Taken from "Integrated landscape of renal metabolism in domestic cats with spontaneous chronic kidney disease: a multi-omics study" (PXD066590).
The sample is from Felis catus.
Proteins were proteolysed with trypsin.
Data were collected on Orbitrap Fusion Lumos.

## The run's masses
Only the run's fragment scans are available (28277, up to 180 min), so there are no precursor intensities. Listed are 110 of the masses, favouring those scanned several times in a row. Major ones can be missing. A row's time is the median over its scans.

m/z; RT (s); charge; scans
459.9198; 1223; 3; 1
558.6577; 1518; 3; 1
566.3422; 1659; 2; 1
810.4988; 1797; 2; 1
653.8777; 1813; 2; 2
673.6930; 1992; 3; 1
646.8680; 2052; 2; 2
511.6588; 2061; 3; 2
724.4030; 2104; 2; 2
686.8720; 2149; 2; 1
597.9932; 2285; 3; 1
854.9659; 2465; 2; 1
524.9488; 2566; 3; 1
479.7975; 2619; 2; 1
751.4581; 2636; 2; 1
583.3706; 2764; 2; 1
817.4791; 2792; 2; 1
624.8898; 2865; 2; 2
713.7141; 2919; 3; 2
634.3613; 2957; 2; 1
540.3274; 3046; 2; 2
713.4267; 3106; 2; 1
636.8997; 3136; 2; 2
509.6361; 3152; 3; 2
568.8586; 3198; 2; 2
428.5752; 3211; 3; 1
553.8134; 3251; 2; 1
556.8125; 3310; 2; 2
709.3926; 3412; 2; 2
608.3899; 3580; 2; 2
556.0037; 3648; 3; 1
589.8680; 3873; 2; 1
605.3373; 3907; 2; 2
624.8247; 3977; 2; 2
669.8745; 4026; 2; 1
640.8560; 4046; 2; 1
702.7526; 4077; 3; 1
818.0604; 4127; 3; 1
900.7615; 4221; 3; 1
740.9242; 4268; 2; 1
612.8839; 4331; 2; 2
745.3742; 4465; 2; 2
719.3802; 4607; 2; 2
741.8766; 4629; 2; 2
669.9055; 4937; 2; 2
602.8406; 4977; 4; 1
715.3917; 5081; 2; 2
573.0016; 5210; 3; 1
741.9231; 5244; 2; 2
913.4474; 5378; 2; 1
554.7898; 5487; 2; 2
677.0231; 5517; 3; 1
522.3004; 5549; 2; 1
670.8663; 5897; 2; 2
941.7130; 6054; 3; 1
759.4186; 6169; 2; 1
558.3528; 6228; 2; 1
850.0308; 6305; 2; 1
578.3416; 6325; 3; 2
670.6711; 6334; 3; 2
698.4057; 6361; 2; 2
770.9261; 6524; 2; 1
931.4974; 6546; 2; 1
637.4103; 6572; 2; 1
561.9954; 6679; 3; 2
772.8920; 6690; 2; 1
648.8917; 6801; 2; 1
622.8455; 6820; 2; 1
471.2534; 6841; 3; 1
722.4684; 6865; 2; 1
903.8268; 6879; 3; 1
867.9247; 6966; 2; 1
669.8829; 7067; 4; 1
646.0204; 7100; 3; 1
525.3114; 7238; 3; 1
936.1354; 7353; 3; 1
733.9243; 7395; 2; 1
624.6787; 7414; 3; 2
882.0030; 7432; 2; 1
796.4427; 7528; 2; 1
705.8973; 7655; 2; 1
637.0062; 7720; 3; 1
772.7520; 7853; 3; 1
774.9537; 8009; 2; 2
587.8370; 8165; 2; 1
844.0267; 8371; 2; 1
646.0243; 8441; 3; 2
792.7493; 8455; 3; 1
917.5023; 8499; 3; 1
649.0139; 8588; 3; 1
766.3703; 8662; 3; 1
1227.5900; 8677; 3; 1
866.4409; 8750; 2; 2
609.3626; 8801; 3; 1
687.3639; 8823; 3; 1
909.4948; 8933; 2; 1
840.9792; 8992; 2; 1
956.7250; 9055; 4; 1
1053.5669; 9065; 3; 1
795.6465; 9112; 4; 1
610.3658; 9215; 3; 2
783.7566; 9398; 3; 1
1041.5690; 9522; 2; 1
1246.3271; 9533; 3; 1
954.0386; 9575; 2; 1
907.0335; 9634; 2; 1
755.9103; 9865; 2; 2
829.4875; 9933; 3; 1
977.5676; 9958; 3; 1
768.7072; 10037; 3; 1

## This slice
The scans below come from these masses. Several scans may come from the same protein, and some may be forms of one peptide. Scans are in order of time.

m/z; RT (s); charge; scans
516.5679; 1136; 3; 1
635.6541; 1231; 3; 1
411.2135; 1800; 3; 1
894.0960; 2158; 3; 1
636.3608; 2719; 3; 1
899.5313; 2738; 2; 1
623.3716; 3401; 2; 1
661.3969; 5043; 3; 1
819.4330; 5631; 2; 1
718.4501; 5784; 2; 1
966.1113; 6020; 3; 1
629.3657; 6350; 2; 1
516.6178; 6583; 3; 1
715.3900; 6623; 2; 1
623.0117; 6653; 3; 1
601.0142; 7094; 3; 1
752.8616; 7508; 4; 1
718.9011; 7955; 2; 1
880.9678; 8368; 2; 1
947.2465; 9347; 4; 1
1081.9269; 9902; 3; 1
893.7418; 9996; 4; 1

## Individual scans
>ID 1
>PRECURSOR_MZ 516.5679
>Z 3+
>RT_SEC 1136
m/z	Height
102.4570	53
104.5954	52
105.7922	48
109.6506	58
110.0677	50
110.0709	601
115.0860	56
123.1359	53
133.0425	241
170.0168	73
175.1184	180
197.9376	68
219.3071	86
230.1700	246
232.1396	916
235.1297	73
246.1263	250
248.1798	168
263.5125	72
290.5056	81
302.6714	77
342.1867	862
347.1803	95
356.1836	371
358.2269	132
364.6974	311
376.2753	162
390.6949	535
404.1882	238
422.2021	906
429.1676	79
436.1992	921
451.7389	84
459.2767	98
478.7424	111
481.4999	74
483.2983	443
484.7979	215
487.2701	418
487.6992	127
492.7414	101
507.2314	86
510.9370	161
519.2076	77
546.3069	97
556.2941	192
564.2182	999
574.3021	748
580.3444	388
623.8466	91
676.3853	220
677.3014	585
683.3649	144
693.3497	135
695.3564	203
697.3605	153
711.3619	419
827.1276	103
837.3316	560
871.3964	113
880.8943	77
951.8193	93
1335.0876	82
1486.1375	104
Match: [TMT6plex]-QESHC[Carbamidomethyl]IC[Carbamidomethyl]GN[Deamidated]GR, probability 98%
What each peak is:
- 175.1184: y1
- 232.1396: y2
- 404.1882: y4
- 564.2182: y5
- 677.3014: y6
- 837.3316: y7
- 487.6992: y8++
- 358.2269: b1
- 487.2701: b2
- 574.3021: b3
- 711.3619: b4
- 356.1836: b4++
- 871.3964: b5
- 436.1992: b5++
- 492.7414: b6++
- 556.2941: b3-H2O
- 693.3497: b4-H2O
- 347.1803: b4-H2O++
- 459.2767: a2
- 546.3069: a3
- 683.3649: a4
- 110.0709: imm(H)
- 133.0425: imm(C(cam))
- 230.1700: cleaved tag

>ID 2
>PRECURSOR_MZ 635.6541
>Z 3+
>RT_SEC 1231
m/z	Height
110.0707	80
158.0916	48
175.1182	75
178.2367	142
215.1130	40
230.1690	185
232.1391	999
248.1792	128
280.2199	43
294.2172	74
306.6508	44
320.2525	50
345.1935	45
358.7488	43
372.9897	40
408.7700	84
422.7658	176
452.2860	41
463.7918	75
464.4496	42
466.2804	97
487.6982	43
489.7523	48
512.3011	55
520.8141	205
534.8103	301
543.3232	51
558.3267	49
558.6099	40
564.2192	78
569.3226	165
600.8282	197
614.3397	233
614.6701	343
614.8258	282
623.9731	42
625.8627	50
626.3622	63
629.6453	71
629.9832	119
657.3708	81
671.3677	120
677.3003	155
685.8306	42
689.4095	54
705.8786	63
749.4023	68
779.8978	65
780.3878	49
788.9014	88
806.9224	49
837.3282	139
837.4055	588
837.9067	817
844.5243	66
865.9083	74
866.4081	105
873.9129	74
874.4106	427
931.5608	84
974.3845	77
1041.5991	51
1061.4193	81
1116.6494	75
Compared with scan 1, this peptide measures about 357.26 Da heavier. The peaks in common include that scan's y1, y2, y5, y6, y7 and y8++. Moved by the same mass, divided by the ion's charge: that scan's b2 to 844.5243 (b3 here), b3 to 931.5608 (b4 here), b4++ to 534.8103 (b5++ here), b5++ to 614.8258 (b6++ here), b6++ to 671.3677 (b7++ here).
Match: [TMT6plex]-K[TMT6plex]QESHC[Carbamidomethyl]IC[Carbamidomethyl]GN[Deamidated]GR, probability 99%
What each peak is:
- 175.1182: y1
- 232.1391: y2
- 564.2192: y5
- 677.3003: y6
- 837.3282: y7
- 974.3845: y8
- 487.6982: y8++
- 1061.4193: y9
- 294.2172: b1++
- 844.5243: b3
- 422.7658: b3++
- 931.5608: b4
- 466.2804: b4++
- 534.8103: b5++
- 614.8258: b6++
- 671.3677: b7++
- 779.8978: b9++
- 837.4055: b10++
- 865.9083: b11++
- 158.0916: y1-NH3
- 215.1130: y2-NH3
- 629.6453: parent-H2O+++
- 110.0707: imm(H)
- 230.1690: cleaved tag
- 629.9832: parent-H2O+++ isotope
- 837.9067: b10++ isotope
- 866.4081: b11++ isotope

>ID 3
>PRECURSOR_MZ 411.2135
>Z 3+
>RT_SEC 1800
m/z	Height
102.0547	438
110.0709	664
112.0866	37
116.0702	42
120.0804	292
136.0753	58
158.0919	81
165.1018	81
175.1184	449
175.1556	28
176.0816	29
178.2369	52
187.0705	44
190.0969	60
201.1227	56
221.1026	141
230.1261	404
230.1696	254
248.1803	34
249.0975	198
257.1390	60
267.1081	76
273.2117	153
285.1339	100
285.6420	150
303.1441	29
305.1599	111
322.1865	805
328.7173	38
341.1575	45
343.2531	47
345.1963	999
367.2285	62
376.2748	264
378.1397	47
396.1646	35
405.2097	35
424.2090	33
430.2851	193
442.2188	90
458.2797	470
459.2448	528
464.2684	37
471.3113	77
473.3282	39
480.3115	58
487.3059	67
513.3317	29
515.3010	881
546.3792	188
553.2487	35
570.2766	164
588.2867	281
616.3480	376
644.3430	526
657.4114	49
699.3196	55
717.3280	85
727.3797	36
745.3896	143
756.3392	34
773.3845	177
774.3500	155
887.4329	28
Match: [TMT6plex]-DLGEEHFR, probability 99%
What each peak is:
- 175.1184: y1
- 322.1865: y2
- 459.2448: y3
- 230.1261: y3++
- 588.2867: y4
- 717.3280: y5
- 774.3500: y6
- 887.4329: y7
- 345.1963: b1
- 458.2797: b2
- 515.3010: b3
- 644.3430: b4
- 773.3845: b5
- 158.0919: y1-NH3
- 305.1599: y2-NH3
- 442.2188: y3-NH3
- 570.2766: y4-H2O
- 285.6420: y4-H2O++
- 699.3196: y5-H2O
- 756.3392: y6-H2O
- 430.2851: a2
- 487.3059: a3
- 616.3480: a4
- 745.3896: a5
- 405.2097: parent-H2O+++
- 187.0705: internal-GE
- 249.0975: internal-EH-H2O
- 257.1390: internal-HF-CO
- 267.1081: internal-EH
- 285.1339: internal-HF
- 102.0547: imm(E)
- 110.0709: imm(H)
- 112.0866: imm(R-NH3)
- 120.0804: imm(F)
- 230.1696: cleaved tag

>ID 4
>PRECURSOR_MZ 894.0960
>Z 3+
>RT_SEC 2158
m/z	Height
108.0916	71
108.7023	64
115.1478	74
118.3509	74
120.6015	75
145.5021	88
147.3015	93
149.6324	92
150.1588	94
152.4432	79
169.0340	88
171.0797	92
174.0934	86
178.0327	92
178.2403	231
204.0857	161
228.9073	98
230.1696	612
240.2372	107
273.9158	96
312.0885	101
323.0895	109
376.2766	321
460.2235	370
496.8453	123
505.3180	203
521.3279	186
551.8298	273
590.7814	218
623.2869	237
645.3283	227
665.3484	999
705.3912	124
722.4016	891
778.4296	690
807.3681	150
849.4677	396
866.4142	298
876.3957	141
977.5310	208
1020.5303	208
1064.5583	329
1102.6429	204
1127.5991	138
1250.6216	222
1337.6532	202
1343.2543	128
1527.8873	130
Match: K[TMT6plex]YSNPSNC[Carbamidomethyl]YSGESQAIC[Carbamidomethyl]EK[TMT6plex], probability 98%
What each peak is:
- 376.2766: y1
- 505.3180: y2
- 665.3484: y3
- 778.4296: y4
- 849.4677: y5
- 977.5310: y6
- 1064.5583: y7
- 1250.6216: y9
- 1337.6532: y10
- 521.3279: b2
- 722.4016: b4
- 1020.5303: b7
- 590.7814: b8++
- 230.1696: cleaved tag

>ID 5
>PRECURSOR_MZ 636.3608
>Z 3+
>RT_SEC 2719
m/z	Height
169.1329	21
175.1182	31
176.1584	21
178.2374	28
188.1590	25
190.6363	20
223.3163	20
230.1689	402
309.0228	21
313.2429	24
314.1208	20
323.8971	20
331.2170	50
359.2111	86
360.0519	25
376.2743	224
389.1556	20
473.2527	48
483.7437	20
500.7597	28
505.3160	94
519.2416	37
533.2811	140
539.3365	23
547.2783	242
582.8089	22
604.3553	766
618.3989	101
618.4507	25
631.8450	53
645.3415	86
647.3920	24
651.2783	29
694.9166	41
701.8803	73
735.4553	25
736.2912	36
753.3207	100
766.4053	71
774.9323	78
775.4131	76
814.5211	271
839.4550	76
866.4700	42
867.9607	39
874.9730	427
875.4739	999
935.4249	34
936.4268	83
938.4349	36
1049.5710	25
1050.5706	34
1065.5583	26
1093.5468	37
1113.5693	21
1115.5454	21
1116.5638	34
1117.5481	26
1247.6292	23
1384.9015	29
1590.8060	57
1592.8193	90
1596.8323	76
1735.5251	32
Match: [TMT6plex]-EC[Carbamidomethyl]C[Carbamidomethyl]GK[TMT6plex]PVLEK[TMT6plex], probability 99%
What each peak is:
- 376.2743: y1
- 505.3160: y2
- 618.3989: y3
- 814.5211: y5
- 694.9166: y8++
- 774.9323: y9++
- 359.2111: b1
- 519.2416: b2
- 736.2912: b4
- 1093.5468: b5
- 547.2783: b5++
- 645.3415: b7++
- 701.8803: b8++
- 766.4053: b9++
- 331.2170: a1
- 651.2783: a3
- 1065.5583: a5
- 230.1689: cleaved tag

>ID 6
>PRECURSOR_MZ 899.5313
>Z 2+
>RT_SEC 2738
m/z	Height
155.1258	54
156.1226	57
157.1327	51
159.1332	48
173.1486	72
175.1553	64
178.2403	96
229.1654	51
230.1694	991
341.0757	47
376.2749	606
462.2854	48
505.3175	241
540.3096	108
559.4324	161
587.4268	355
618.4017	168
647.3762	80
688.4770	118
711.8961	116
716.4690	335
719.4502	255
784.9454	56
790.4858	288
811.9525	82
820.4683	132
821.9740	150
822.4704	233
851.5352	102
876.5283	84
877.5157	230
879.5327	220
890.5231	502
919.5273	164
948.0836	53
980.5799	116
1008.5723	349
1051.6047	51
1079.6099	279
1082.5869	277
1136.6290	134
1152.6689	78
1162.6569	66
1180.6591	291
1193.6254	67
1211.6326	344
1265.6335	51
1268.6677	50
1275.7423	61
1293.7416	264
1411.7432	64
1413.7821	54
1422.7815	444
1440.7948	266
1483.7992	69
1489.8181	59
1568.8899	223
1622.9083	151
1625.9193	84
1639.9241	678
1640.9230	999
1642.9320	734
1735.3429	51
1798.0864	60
Match: [TMT6plex]-K[TMT6plex]EYEATLEK[TMT6plex], probability 99%
What each peak is:
- 376.2749: y1
- 505.3175: y2
- 618.4017: y3
- 719.4502: y4
- 790.4858: y5
- 919.5273: y6
- 1082.5869: y7
- 1211.6326: y8
- 587.4268: b1
- 716.4690: b2
- 879.5327: b3
- 1008.5723: b4
- 1079.6099: b5
- 540.3096: b5++
- 1180.6591: b6
- 1293.7416: b7
- 647.3762: b7++
- 1422.7815: b8
- 711.8961: b8++
- 1193.6254: y8-H2O
- 1162.6569: b6-H2O
- 1275.7423: b7-H2O
- 559.4324: a1
- 688.4770: a2
- 851.5352: a3
- 980.5799: a4
- 1152.6689: a6
- 890.5231: parent-H2O++
- 230.1694: cleaved tag

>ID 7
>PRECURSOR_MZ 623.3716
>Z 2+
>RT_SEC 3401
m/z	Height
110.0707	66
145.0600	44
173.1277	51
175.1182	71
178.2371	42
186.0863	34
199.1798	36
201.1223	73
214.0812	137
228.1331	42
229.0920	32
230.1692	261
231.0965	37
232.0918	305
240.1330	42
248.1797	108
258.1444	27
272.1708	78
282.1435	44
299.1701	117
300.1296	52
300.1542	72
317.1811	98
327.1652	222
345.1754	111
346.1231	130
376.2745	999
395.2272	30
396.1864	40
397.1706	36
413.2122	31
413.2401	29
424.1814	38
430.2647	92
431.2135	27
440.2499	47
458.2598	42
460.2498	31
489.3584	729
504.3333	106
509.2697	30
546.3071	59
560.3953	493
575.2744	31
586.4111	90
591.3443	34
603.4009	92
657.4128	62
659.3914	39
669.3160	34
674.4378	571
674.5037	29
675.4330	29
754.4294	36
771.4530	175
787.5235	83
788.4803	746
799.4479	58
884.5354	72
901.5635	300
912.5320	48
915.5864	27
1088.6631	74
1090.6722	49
Match: SGSLLNNAIK[TMT6plex], probability 99%
What each peak is:
- 376.2745: y1
- 489.3584: y2
- 560.3953: y3
- 674.4378: y4
- 788.4803: y5
- 901.5635: y6
- 145.0600: b2
- 232.0918: b3
- 345.1754: b4
- 458.2598: b5
- 657.4128: y4-NH3
- 771.4530: y5-NH3
- 884.5354: y6-NH3
- 214.0812: b3-H2O
- 327.1652: b4-H2O
- 440.2499: b5-H2O
- 669.3160: b7-NH3
- 317.1811: a4
- 430.2647: a5
- 173.1277: internal-SL-CO
- 186.0863: internal-NA
- 201.1223: internal-SL
- 228.1331: internal-LN
- 229.0920: internal-NN
- 240.1330: internal-GSL-H2O
- 258.1444: internal-GSL
- 299.1701: internal-NAI
- 300.1296: internal-NNA
- 413.2122: internal-LNNA
- 230.1692: cleaved tag

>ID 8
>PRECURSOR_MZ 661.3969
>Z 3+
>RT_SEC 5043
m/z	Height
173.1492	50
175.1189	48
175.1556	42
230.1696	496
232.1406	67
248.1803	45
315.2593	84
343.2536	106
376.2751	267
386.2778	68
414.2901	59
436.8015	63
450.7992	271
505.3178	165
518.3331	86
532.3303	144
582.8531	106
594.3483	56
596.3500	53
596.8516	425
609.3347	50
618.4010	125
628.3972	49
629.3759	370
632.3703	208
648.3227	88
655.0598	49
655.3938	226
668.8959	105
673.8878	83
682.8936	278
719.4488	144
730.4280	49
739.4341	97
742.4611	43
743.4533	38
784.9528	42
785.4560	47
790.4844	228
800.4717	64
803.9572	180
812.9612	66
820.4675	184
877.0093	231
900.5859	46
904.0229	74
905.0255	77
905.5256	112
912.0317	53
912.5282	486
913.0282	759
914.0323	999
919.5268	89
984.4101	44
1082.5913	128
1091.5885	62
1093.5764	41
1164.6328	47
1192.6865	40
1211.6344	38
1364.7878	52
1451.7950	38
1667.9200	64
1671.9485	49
Relative to scan 6, this peptide measures about 184.12 Da heavier. The peaks in common include scan 6's y1, y2, y3, y4, y5, y6, y7 and y8. Shifted by that mass, divided by the ion's charge: that scan's b2 to 900.5859 (b4 here), b4 to 1192.6865 (b6 here), b5++ to 632.3703 (b7++ here), b6 to 1364.7878 (b8 here), b7++ to 739.4341 (b9++ here).
Match: [TMT6plex]-LAK[TMT6plex]EYEATLEK[TMT6plex], probability 99%
What each peak is:
- 376.2751: y1
- 505.3178: y2
- 618.4010: y3
- 719.4488: y4
- 790.4844: y5
- 919.5268: y6
- 1082.5913: y7
- 1211.6344: y8
- 784.9528: y9++
- 820.4675: y10++
- 343.2536: b1
- 414.2901: b2
- 386.2778: b3++
- 900.5859: b4
- 450.7992: b4++
- 532.3303: b5++
- 1192.6865: b6
- 596.8516: b6++
- 632.3703: b7++
- 1364.7878: b8
- 682.8936: b8++
- 739.4341: b9++
- 803.9572: b10++
- 673.8878: b8-H2O++
- 730.4280: b9-H2O++
- 315.2593: a1
- 655.3938: parent-H2O+++
- 230.1696: cleaved tag
- 785.4560: y9++ isotope

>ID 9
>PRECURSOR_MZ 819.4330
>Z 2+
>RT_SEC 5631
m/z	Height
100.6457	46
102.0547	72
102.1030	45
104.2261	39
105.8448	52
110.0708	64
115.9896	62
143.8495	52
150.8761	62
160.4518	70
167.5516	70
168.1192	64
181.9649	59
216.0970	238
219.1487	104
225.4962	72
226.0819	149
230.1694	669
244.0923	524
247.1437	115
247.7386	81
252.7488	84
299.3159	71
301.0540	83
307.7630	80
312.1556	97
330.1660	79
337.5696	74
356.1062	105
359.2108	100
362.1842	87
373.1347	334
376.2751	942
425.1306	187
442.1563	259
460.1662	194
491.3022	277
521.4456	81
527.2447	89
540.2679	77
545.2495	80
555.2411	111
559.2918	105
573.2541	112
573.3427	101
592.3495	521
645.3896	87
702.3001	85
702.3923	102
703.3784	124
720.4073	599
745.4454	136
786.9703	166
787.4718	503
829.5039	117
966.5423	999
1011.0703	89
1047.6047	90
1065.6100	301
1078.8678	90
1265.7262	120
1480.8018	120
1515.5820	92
Match: NEESLVFVQTDK[TMT6plex], probability 99%
What each peak is:
- 376.2751: y1
- 491.3022: y2
- 592.3495: y3
- 720.4073: y4
- 966.5423: y6
- 1065.6100: y7
- 1265.7262: y9
- 244.0923: b2
- 373.1347: b3
- 460.1662: b4
- 573.2541: b5
- 702.3923: y4-H2O
- 703.3784: y4-NH3
- 1047.6047: y7-H2O
- 226.0819: b2-H2O
- 356.1062: b3-NH3
- 442.1563: b4-H2O
- 555.2411: b5-H2O
- 216.0970: a2
- 219.1487: internal-VF-CO
- 247.1437: internal-VF
- 312.1556: internal-ESL-H2O
- 330.1660: internal-ESL
- 102.0547: imm(E)
- 230.1694: cleaved tag

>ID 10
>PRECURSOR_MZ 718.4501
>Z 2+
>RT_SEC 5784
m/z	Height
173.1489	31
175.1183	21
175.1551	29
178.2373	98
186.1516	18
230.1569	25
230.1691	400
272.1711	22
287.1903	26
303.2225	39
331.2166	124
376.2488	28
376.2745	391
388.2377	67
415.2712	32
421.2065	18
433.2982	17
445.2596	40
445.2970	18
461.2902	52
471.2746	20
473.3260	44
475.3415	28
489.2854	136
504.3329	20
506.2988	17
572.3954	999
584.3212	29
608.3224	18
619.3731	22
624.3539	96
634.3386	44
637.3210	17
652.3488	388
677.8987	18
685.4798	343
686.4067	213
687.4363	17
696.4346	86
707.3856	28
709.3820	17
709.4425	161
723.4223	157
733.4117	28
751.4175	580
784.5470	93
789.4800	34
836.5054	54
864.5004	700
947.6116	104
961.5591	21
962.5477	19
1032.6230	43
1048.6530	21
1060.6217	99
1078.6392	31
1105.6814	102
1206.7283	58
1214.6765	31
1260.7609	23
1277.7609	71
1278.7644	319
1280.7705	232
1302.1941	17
Match: [TMT6plex]-TGTYVLPVK[TMT6plex], probability 99%
What each peak is:
- 376.2745: y1
- 475.3415: y2
- 572.3954: y3
- 685.4798: y4
- 784.5470: y5
- 947.6116: y6
- 1048.6530: y7
- 1105.6814: y8
- 331.2166: b1
- 388.2377: b2
- 489.2854: b3
- 652.3488: b4
- 751.4175: b5
- 864.5004: b6
- 961.5591: b7
- 1060.6217: b8
- 471.2746: b3-H2O
- 634.3386: b4-H2O
- 733.4117: b5-H2O
- 303.2225: a1
- 461.2902: a3
- 624.3539: a4
- 723.4223: a5
- 836.5054: a6
- 1032.6230: a8
- 709.4425: parent-H2O++
- 421.2065: internal-GTYV
- 230.1691: cleaved tag

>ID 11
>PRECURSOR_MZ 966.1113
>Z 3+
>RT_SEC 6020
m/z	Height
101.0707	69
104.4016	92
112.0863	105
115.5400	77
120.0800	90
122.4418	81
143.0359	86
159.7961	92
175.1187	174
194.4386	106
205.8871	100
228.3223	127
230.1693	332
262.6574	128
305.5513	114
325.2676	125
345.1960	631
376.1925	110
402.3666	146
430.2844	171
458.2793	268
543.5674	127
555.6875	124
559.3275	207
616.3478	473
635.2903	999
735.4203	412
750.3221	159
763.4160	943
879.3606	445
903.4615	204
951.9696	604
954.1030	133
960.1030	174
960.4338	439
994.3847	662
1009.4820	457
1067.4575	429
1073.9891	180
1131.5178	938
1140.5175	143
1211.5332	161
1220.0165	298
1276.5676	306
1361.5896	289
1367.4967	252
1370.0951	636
Match: [TMT6plex]-DLTGFPASLNQREEDDEDC[Carbamidomethyl]VNSR, probability 99%
What each peak is:
- 175.1187: y1
- 376.1925: y3
- 635.2903: y5
- 750.3221: y6
- 879.3606: y7
- 994.3847: y8
- 1367.4967: y11
- 1067.4575: y18++
- 1220.0165: y21++
- 1276.5676: y22++
- 345.1960: b1
- 458.2793: b2
- 559.3275: b3
- 616.3478: b4
- 763.4160: b5
- 951.9696: b15++
- 1009.4820: b16++
- 1131.5178: b18++
- 1211.5332: b19++
- 430.2844: a2
- 735.4203: a5
- 960.1030: parent-H2O+++
- 960.4338: parent-NH3+++
- 101.0707: imm(Q)
- 112.0863: imm(R-NH3)
- 120.0800: imm(F)
- 230.1693: cleaved tag

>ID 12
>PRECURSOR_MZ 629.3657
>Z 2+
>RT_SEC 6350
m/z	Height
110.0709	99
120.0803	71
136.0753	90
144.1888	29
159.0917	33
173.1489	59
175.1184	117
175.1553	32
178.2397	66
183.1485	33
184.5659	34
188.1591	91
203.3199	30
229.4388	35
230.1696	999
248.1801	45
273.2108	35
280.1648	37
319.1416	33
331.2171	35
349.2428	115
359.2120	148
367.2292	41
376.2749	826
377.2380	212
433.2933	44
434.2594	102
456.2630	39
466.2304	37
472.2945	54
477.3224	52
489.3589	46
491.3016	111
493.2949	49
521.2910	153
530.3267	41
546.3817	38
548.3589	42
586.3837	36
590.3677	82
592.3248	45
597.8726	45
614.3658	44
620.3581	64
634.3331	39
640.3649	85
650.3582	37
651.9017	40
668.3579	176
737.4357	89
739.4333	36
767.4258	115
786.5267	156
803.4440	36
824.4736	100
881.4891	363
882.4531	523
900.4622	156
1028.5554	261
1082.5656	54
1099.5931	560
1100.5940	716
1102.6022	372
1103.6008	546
Match: [TMT6plex]-FGSFVDK[TMT6plex], probability 99%
What each peak is:
- 376.2749: y1
- 491.3016: y2
- 590.3677: y3
- 737.4357: y4
- 824.4736: y5
- 881.4891: y6
- 377.2380: b1
- 434.2594: b2
- 521.2910: b3
- 668.3579: b4
- 767.4258: b5
- 882.4531: b6
- 349.2428: a1
- 493.2949: a3
- 640.3649: a4
- 739.4333: a5
- 620.3581: parent-H2O++
- 120.0803: imm(F)
- 230.1696: cleaved tag

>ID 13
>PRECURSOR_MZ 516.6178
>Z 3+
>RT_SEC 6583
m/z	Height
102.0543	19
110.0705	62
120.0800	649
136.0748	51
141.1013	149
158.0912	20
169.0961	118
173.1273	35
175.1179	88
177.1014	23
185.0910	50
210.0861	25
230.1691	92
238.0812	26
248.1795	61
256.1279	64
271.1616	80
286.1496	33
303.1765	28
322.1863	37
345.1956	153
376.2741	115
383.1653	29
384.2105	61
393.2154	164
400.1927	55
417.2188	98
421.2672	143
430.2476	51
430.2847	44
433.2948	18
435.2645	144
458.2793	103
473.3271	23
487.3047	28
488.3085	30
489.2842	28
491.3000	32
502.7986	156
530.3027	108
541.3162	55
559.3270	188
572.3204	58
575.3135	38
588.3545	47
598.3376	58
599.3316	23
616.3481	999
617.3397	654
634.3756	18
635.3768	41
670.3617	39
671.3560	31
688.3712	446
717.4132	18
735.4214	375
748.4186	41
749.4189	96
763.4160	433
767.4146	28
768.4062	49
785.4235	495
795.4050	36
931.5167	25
Relative to scan 11, the neutral mass is about 1348.48 Da lighter. Recurring here: that scan's b1, b2, b3, b4, b5 and y1. Shifted by that mass, divided by the ion's charge: scan 11's y18++ to 393.2154 (y7++ here).
Match: [TMT6plex]-DLTGFPASLNQR, probability 99%
What each peak is:
- 175.1179: y1
- 303.1765: y2
- 417.2188: y3
- 530.3027: y4
- 617.3397: y5
- 688.3712: y6
- 785.4235: y7
- 393.2154: y7++
- 345.1956: b1
- 458.2793: b2
- 559.3270: b3
- 616.3481: b4
- 763.4160: b5
- 158.0912: y1-NH3
- 286.1496: y2-NH3
- 400.1927: y3-NH3
- 670.3617: y6-H2O
- 767.4146: y7-H2O
- 384.2105: y7-H2O++
- 541.3162: b3-H2O
- 598.3376: b4-H2O
- 430.2847: a2
- 588.3545: a4
- 735.4214: a5
- 141.1013: internal-PA-CO
- 169.0961: internal-PA
- 256.1279: internal-PAS
- 120.0800: imm(F)
- 230.1691: cleaved tag

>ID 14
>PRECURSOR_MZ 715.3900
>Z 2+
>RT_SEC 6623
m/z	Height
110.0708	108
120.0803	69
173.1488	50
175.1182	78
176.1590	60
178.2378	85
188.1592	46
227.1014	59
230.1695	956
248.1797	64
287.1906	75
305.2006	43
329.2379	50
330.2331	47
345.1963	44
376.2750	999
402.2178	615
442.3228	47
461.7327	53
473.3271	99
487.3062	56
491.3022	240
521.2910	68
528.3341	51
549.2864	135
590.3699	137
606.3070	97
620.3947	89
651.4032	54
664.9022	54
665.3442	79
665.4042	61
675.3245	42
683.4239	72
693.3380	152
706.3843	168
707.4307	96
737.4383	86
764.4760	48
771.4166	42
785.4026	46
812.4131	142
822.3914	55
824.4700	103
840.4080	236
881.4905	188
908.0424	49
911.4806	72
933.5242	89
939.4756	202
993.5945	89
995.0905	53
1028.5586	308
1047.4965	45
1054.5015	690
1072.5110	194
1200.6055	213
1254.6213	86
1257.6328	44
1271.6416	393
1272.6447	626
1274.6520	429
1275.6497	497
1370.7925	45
Compared with scan 12, this peptide measures about 172.05 Da heavier. Recurring here: that scan's y1, y2, y3, y4, y5 and y6. Moved by the same mass: scan 12's b1 to 549.2864 (b3 here), b2 to 606.3070 (b4 here), b3 to 693.3380 (b5 here), b4 to 840.4080 (b6 here), b5 to 939.4756 (b7 here).
Match: [TMT6plex]-GDFGSFVDK[TMT6plex], probability 99%
What each peak is:
- 376.2750: y1
- 491.3022: y2
- 590.3699: y3
- 737.4383: y4
- 824.4700: y5
- 881.4905: y6
- 1028.5586: y7
- 287.1906: b1
- 402.2178: b2
- 549.2864: b3
- 606.3070: b4
- 693.3380: b5
- 840.4080: b6
- 939.4756: b7
- 1054.5015: b8
- 675.3245: b5-H2O
- 822.3914: b6-H2O
- 521.2910: a3
- 665.3442: a5
- 812.4131: a6
- 911.4806: a7
- 706.3843: parent-H2O++
- 120.0803: imm(F)
- 230.1695: cleaved tag

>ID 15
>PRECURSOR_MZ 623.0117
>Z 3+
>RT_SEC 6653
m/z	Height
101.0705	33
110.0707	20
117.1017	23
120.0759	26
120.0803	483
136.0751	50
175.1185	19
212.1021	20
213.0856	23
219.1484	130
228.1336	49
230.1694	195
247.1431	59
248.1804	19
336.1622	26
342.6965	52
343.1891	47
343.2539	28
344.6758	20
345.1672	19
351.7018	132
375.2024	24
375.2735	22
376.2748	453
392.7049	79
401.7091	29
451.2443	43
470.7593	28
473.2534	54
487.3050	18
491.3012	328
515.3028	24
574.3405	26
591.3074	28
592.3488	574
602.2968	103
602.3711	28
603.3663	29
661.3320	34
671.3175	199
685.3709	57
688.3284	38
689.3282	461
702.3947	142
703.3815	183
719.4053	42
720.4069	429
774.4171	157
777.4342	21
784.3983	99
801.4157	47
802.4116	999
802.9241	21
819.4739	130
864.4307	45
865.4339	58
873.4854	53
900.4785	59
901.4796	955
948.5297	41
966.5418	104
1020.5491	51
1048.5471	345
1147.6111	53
Compared with scan 9, this peptide measures about 229.16 Da heavier. Shared peaks include scan 9's y1, y2, y3, y4 and y6. Shifted by that mass: scan 9's b2 to 473.2534, b3 to 602.2968, b4 to 689.3282, b5 to 802.4116.
Match: [TMT6plex]-NEESLVFVQTDK[TMT6plex], probability 99%
What each peak is:
- 376.2748: y1
- 491.3012: y2
- 592.3488: y3
- 720.4069: y4
- 819.4739: y5
- 966.5418: y6
- 473.2534: b2
- 602.2968: b3
- 689.3282: b4
- 802.4116: b5
- 901.4796: b6
- 1048.5471: b7
- 1147.6111: b8
- 574.3405: y3-H2O
- 702.3947: y4-H2O
- 703.3815: y4-NH3
- 351.7018: y4-H2O++
- 948.5297: y6-H2O
- 671.3175: b4-H2O
- 784.3983: b5-H2O
- 661.3320: a4
- 774.4171: a5
- 873.4854: a6
- 1020.5491: a7
- 219.1484: internal-VF-CO
- 228.1336: internal-VQ
- 247.1431: internal-VF
- 375.2024: internal-FVQ
- 101.0705: imm(Q)
- 120.0803: imm(F)
- 230.1694: cleaved tag

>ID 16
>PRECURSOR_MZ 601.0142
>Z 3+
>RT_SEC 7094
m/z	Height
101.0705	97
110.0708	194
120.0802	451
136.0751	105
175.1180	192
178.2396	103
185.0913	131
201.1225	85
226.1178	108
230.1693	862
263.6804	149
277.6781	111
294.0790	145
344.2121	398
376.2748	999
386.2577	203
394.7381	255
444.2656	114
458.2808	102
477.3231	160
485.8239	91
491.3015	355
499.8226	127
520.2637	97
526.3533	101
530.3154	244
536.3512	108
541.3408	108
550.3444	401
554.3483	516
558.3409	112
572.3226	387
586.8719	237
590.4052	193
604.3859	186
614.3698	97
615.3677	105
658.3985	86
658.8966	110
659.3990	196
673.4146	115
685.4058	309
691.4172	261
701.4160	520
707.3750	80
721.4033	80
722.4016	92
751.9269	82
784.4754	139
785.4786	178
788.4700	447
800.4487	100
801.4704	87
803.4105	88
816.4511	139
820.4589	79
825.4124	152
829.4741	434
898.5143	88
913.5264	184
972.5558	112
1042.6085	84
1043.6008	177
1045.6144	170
Match: [TMT6plex]-NPLFQPSPSLN[Deamidated]K[TMT6plex], probability 99%
What each peak is:
- 376.2748: y1
- 491.3015: y2
- 604.3859: y3
- 691.4172: y4
- 788.4700: y5
- 394.7381: y5++
- 972.5558: y7
- 344.2121: b1
- 554.3483: b3
- 701.4160: b4
- 829.4741: b5
- 526.3533: a3
- 101.0705: imm(Q)
- 120.0802: imm(F)
- 230.1693: cleaved tag

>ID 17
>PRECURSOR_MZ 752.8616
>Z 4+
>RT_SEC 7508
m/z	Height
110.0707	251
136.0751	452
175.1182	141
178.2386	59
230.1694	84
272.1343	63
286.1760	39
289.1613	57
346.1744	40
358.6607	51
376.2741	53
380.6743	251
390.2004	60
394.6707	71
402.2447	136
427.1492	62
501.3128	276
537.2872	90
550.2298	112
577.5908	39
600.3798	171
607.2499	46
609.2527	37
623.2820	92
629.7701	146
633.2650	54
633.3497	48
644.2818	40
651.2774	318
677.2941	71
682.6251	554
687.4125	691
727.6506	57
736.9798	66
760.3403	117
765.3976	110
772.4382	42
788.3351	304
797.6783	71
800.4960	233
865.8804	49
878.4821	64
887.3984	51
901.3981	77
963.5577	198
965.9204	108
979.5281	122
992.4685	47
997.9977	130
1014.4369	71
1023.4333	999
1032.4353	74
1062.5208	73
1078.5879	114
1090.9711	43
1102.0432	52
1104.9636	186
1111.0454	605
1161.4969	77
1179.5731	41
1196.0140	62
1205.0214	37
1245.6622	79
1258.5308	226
Match: [TMT6plex]-C[Carbamidomethyl]C[Carbamidomethyl]THPEAERLSC[Carbamidomethyl]AEDYLSVVLNR, probability 99%
What each peak is:
- 175.1182: y1
- 289.1613: y2
- 402.2447: y3
- 501.3128: y4
- 600.3798: y5
- 687.4125: y6
- 800.4960: y7
- 963.5577: y8
- 1078.5879: y9
- 997.9977: y17++
- 1062.5208: y18++
- 1111.0454: y19++
- 1179.5731: y20++
- 390.2004: b1
- 550.2298: b2
- 651.2774: b3
- 788.3351: b4
- 394.6707: b4++
- 1014.4369: b6
- 865.8804: b12++
- 577.5908: b12+++
- 901.3981: b13++
- 965.9204: b14++
- 644.2818: b14+++
- 1023.4333: b15++
- 682.6251: b15+++
- 1104.9636: b16++
- 736.9798: b16+++
- 1161.4969: b17++
- 1205.0214: b18++
- 272.1343: y2-NH3
- 1102.0432: y19-H2O++
- 633.2650: b3-H2O
- 677.2941: b9-NH3++
- 1196.0140: b18-H2O++
- 623.2820: a3
- 760.3403: a4
- 286.1760: internal-SVV
- 110.0707: imm(H)
- 136.0751: imm(Y)
- 230.1694: cleaved tag

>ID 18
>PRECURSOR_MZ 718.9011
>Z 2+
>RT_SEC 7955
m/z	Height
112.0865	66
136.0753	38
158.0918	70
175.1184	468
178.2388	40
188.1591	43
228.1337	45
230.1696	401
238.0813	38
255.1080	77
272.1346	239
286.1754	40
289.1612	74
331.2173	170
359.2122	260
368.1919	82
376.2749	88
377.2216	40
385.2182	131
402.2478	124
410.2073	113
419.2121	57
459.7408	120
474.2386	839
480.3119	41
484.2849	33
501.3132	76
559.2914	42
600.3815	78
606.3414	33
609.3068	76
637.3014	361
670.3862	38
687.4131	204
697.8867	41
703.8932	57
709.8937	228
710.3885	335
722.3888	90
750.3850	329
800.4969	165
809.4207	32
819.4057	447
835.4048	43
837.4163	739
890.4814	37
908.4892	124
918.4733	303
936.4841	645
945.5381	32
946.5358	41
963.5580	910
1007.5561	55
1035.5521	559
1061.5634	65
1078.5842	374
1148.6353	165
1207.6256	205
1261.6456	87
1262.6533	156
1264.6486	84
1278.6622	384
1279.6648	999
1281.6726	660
Relative to scan 17, the neutral mass is about 1571.63 Da lighter. Shared peaks include scan 17's y2, y3, y4, y5, y6, y7, y8 and y9.
Match: [TMT6plex]-EDYLSVVLNR, probability 99%
What each peak is:
- 175.1184: y1
- 289.1612: y2
- 402.2478: y3
- 501.3132: y4
- 600.3815: y5
- 687.4131: y6
- 800.4969: y7
- 963.5580: y8
- 1078.5842: y9
- 359.2122: b1
- 474.2386: b2
- 637.3014: b3
- 750.3850: b4
- 837.4163: b5
- 936.4841: b6
- 1035.5521: b7
- 1148.6353: b8
- 158.0918: y1-NH3
- 272.1346: y2-NH3
- 385.2182: y3-NH3
- 484.2849: y4-NH3
- 670.3862: y6-NH3
- 946.5358: y8-NH3
- 1061.5634: y9-NH3
- 819.4057: b5-H2O
- 918.4733: b6-H2O
- 331.2173: a1
- 609.3068: a3
- 722.3888: a4
- 809.4207: a5
- 908.4892: a6
- 1007.5561: a7
- 709.8937: parent-H2O++
- 710.3885: parent-NH3++
- 228.1337: internal-LN
- 286.1754: internal-SVV
- 112.0865: imm(R-NH3)
- 136.0753: imm(Y)
- 230.1696: cleaved tag

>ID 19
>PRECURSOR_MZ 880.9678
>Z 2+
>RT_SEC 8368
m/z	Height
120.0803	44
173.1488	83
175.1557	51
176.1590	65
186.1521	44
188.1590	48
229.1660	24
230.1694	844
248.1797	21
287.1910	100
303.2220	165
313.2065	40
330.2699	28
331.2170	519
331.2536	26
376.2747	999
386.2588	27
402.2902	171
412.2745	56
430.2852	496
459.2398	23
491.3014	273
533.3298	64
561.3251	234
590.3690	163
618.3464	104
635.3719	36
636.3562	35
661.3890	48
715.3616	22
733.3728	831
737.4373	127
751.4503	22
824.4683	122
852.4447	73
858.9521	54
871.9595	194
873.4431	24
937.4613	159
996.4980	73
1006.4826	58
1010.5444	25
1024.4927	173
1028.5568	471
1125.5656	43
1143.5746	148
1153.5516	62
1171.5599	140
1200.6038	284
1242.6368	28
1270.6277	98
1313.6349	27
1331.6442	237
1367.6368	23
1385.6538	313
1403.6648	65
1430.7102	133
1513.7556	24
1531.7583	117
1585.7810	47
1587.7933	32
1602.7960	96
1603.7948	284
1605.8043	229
Against scan 14, this peptide measures about 331.16 Da heavier. Recurring here: that scan's y1, y2, y3, y4, y5 and y7. Shifted by that mass: scan 14's b1 to 618.3464 (b4 here), b2 to 733.3728 (b5 here), b4 to 937.4613 (b7 here), b5 to 1024.4927 (b8 here), b6 to 1171.5599 (b9 here).
Match: [TMT6plex]-TVMGDFGSFVDK[TMT6plex], probability 99%
What each peak is:
- 376.2747: y1
- 491.3014: y2
- 590.3690: y3
- 737.4373: y4
- 824.4683: y5
- 1028.5568: y7
- 1143.5746: y8
- 1200.6038: y9
- 1331.6442: y10
- 1430.7102: y11
- 331.2170: b1
- 430.2852: b2
- 561.3251: b3
- 618.3464: b4
- 733.3728: b5
- 937.4613: b7
- 1024.4927: b8
- 1171.5599: b9
- 1270.6277: b10
- 1385.6538: b11
- 1010.5444: y7-H2O
- 1125.5656: y8-H2O
- 1313.6349: y10-H2O
- 412.2745: b2-H2O
- 715.3616: b5-H2O
- 1006.4826: b8-H2O
- 1153.5516: b9-H2O
- 1367.6368: b11-H2O
- 303.2220: a1
- 402.2902: a2
- 533.3298: a3
- 996.4980: a8
- 1242.6368: a10
- 871.9595: parent-H2O++
- 120.0803: imm(F)
- 230.1694: cleaved tag

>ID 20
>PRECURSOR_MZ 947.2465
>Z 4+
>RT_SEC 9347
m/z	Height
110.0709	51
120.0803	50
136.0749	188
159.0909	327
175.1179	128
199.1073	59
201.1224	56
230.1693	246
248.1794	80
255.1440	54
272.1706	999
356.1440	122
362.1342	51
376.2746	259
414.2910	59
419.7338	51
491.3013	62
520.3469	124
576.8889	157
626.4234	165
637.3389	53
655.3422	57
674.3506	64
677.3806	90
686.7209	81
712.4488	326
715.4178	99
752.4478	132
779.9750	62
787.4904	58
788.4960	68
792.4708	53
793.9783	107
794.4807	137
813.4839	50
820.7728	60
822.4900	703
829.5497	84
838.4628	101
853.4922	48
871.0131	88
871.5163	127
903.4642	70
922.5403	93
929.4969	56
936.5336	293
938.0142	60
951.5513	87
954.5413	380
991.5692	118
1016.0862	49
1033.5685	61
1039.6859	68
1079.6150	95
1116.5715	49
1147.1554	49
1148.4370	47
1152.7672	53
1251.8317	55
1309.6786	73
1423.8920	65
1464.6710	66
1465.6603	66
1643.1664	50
Match: [TMT6plex]-EK[TMT6plex]IPIIVGDYGPMWVYPTSTFDC[Carbamidomethyl]VVADPR at M+2, probability 90%
What each peak is:
- 175.1179: y1
- 272.1706: y2
- 1464.6710: y13
- 829.5497: b3
- 1039.6859: b5
- 520.3469: b5++
- 1152.7672: b6
- 576.8889: b6++
- 1251.8317: b7
- 626.4234: b7++
- 1423.8920: b9
- 712.4488: b9++
- 793.9783: b10++
- 822.4900: b11++
- 871.0131: b12++
- 936.5336: b13++
- 255.1440: y2-NH3
- 813.4839: b11-H2O++
- 199.1073: internal-PT
- 120.0803: imm(F)
- 136.0749: imm(Y)
- 159.0909: imm(W)
- 230.1693: cleaved tag
- 794.4807: b10++ isotope
- 871.5163: b12++ isotope

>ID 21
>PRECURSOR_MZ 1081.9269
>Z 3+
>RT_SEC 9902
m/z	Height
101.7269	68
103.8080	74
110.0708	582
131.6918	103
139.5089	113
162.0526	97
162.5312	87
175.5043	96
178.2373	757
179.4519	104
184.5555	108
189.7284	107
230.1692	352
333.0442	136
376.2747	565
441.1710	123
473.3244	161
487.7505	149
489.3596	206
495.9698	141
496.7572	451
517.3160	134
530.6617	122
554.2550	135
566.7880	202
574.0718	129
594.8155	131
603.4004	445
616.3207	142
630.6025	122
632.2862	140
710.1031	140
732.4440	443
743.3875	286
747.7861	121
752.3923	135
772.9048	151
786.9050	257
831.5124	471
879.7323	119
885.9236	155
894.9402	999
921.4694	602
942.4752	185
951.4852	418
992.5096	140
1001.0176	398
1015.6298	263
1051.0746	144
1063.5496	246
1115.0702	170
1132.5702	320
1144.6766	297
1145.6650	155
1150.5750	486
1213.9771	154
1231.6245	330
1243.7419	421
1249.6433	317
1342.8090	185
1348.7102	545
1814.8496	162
Match: [TMT6plex]-SISTSTDAASVVHSTDLVVEAIVENLK[TMT6plex], probability 99%
What each peak is:
- 376.2747: y1
- 489.3596: y2
- 603.4004: y3
- 732.4440: y4
- 831.5124: y5
- 1015.6298: y7
- 1144.6766: y8
- 1243.7419: y9
- 1342.8090: y10
- 517.3160: b3
- 921.4694: b7
- 992.5096: b8
- 1063.5496: b9
- 1150.5750: b10
- 1249.6433: b11
- 1348.7102: b12
- 743.3875: b13++
- 786.9050: b14++
- 894.9402: b16++
- 951.4852: b17++
- 1001.0176: b18++
- 1115.0702: b20++
- 1132.5702: b10-H2O
- 1231.6245: b11-H2O
- 942.4752: b17-H2O++
- 441.1710: internal-HSTD
- 110.0708: imm(H)
- 230.1692: cleaved tag

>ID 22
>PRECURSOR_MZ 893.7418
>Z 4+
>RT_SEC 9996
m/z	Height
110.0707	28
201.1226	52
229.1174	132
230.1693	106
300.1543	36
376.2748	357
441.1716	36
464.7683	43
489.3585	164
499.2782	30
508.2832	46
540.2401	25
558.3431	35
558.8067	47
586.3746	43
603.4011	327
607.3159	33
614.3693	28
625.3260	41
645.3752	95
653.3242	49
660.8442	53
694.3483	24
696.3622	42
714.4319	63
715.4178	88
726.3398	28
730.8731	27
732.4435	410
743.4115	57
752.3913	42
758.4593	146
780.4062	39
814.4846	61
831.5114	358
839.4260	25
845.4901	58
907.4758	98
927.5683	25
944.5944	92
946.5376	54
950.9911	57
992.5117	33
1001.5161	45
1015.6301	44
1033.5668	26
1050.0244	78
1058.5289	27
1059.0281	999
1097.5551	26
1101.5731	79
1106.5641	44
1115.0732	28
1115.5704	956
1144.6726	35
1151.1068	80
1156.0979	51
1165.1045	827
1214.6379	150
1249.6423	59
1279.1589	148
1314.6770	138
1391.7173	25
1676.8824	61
Against scan 21, the neutral mass is about 328.18 Da heavier. Recurring here: scan 21's y1, y2, y3, y4, y5, y7 and y8. Moved by the same mass, divided by the ion's charge: that scan's b3 to 845.4901 (b6 here), b7 to 1249.6423 (b10 here), b9 to 1391.7173 (b12 here), b12 to 1676.8824 (b15 here), b13++ to 907.4758 (b16++ here).
Match: [TMT6plex]-TLNSISTSTDAASVVHSTDLVVEAIVENLK[TMT6plex], probability 99%
What each peak is:
- 376.2748: y1
- 489.3585: y2
- 603.4011: y3
- 732.4435: y4
- 831.5114: y5
- 944.5944: y6
- 1015.6301: y7
- 1144.6726: y8
- 558.3431: b3
- 645.3752: b4
- 758.4593: b5
- 845.4901: b6
- 946.5376: b7
- 1033.5668: b8
- 1249.6423: b10
- 1391.7173: b12
- 1676.8824: b15
- 907.4758: b16++
- 950.9911: b17++
- 1001.5161: b18++
- 1059.0281: b19++
- 1115.5704: b20++
- 1165.1045: b21++
- 1214.6379: b22++
- 1279.1589: b23++
- 1314.6770: b24++
- 586.3746: y3-NH3
- 714.4319: y4-H2O
- 715.4178: y4-NH3
- 814.4846: y5-NH3
- 927.5683: y6-NH3
- 992.5117: b18-H2O++
- 1050.0244: b19-H2O++
- 1106.5641: b20-H2O++
- 1156.0979: b21-H2O++
- 201.1226: internal-SI
- 229.1174: internal-DL
- 300.1543: internal-VEA
- 441.1716: internal-HSTD
- 110.0707: imm(H)
- 230.1693: cleaved tag

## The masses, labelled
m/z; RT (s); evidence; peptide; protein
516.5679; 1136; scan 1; [TMT6plex]-QESHC[Carbamidomethyl]IC[Carbamidomethyl]GN[Deamidated]GR; A2M
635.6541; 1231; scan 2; [TMT6plex]-K[TMT6plex]QESHC[Carbamidomethyl]IC[Carbamidomethyl]GN[Deamidated]GR; A2M
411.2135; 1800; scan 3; [TMT6plex]-DLGEEHFR; ALB
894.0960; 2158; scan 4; K[TMT6plex]YSNPSNC[Carbamidomethyl]YSGESQAIC[Carbamidomethyl]EK[TMT6plex]; A2M
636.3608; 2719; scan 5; [TMT6plex]-EC[Carbamidomethyl]C[Carbamidomethyl]GK[TMT6plex]PVLEK[TMT6plex]; ALB
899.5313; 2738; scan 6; [TMT6plex]-K[TMT6plex]EYEATLEK[TMT6plex]; ALB
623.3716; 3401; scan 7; SGSLLNNAIK[TMT6plex]; A2M
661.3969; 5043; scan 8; [TMT6plex]-LAK[TMT6plex]EYEATLEK[TMT6plex]; ALB
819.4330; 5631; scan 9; NEESLVFVQTDK[TMT6plex]; A2M
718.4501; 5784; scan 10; [TMT6plex]-TGTYVLPVK[TMT6plex]; A2M
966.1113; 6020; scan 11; [TMT6plex]-DLTGFPASLNQREEDDEDC[Carbamidomethyl]VNSR; A2M
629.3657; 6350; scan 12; [TMT6plex]-FGSFVDK[TMT6plex]; ALB
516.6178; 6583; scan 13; [TMT6plex]-DLTGFPASLNQR; A2M
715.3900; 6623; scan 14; [TMT6plex]-GDFGSFVDK[TMT6plex]; ALB
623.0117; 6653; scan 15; [TMT6plex]-NEESLVFVQTDK[TMT6plex]; A2M
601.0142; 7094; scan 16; [TMT6plex]-NPLFQPSPSLN[Deamidated]K[TMT6plex]; HADH
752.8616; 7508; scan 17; [TMT6plex]-C[Carbamidomethyl]C[Carbamidomethyl]THPEAERLSC[Carbamidomethyl]AEDYLSVVLNR; ALB
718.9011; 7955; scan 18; [TMT6plex]-EDYLSVVLNR; ALB
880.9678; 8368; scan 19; [TMT6plex]-TVMGDFGSFVDK[TMT6plex]; ALB
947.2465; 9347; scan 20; [TMT6plex]-EK[TMT6plex]IPIIVGDYGPMWVYPTSTFDC[Carbamidomethyl]VVADPR at M+2; SNX9
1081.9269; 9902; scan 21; [TMT6plex]-SISTSTDAASVVHSTDLVVEAIVENLK[TMT6plex]; HADH
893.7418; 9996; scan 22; [TMT6plex]-TLNSISTSTDAASVVHSTDLVVEAIVENLK[TMT6plex]; HADH

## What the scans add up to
- Scans 1, 2, 4, 7, 9, 10, 11, 13 and 15: 8 peptides of Alpha-2-macroglobulin (A2M, A0ABI7YCN6). These scans cover residues 113-124, 260-278, 497-505, 615-637, 832-843 and 1073-1082 of its 1464 residues.
- Scans 3, 5, 6, 8, 12, 14, 17, 18 and 19: 9 peptides of Albumin (ALB, P49064). These scans cover residues 37-44, 301-310, 373-383, 461-483 and 570-581 of its 608 residues.
- Scans 16, 21 and 22: 3 peptides of 3-hydroxyacyl-CoA dehydrogenase (HADH, A0ABI7YC58). These scans cover residues 96-125 and 284-295 of its 314 residues.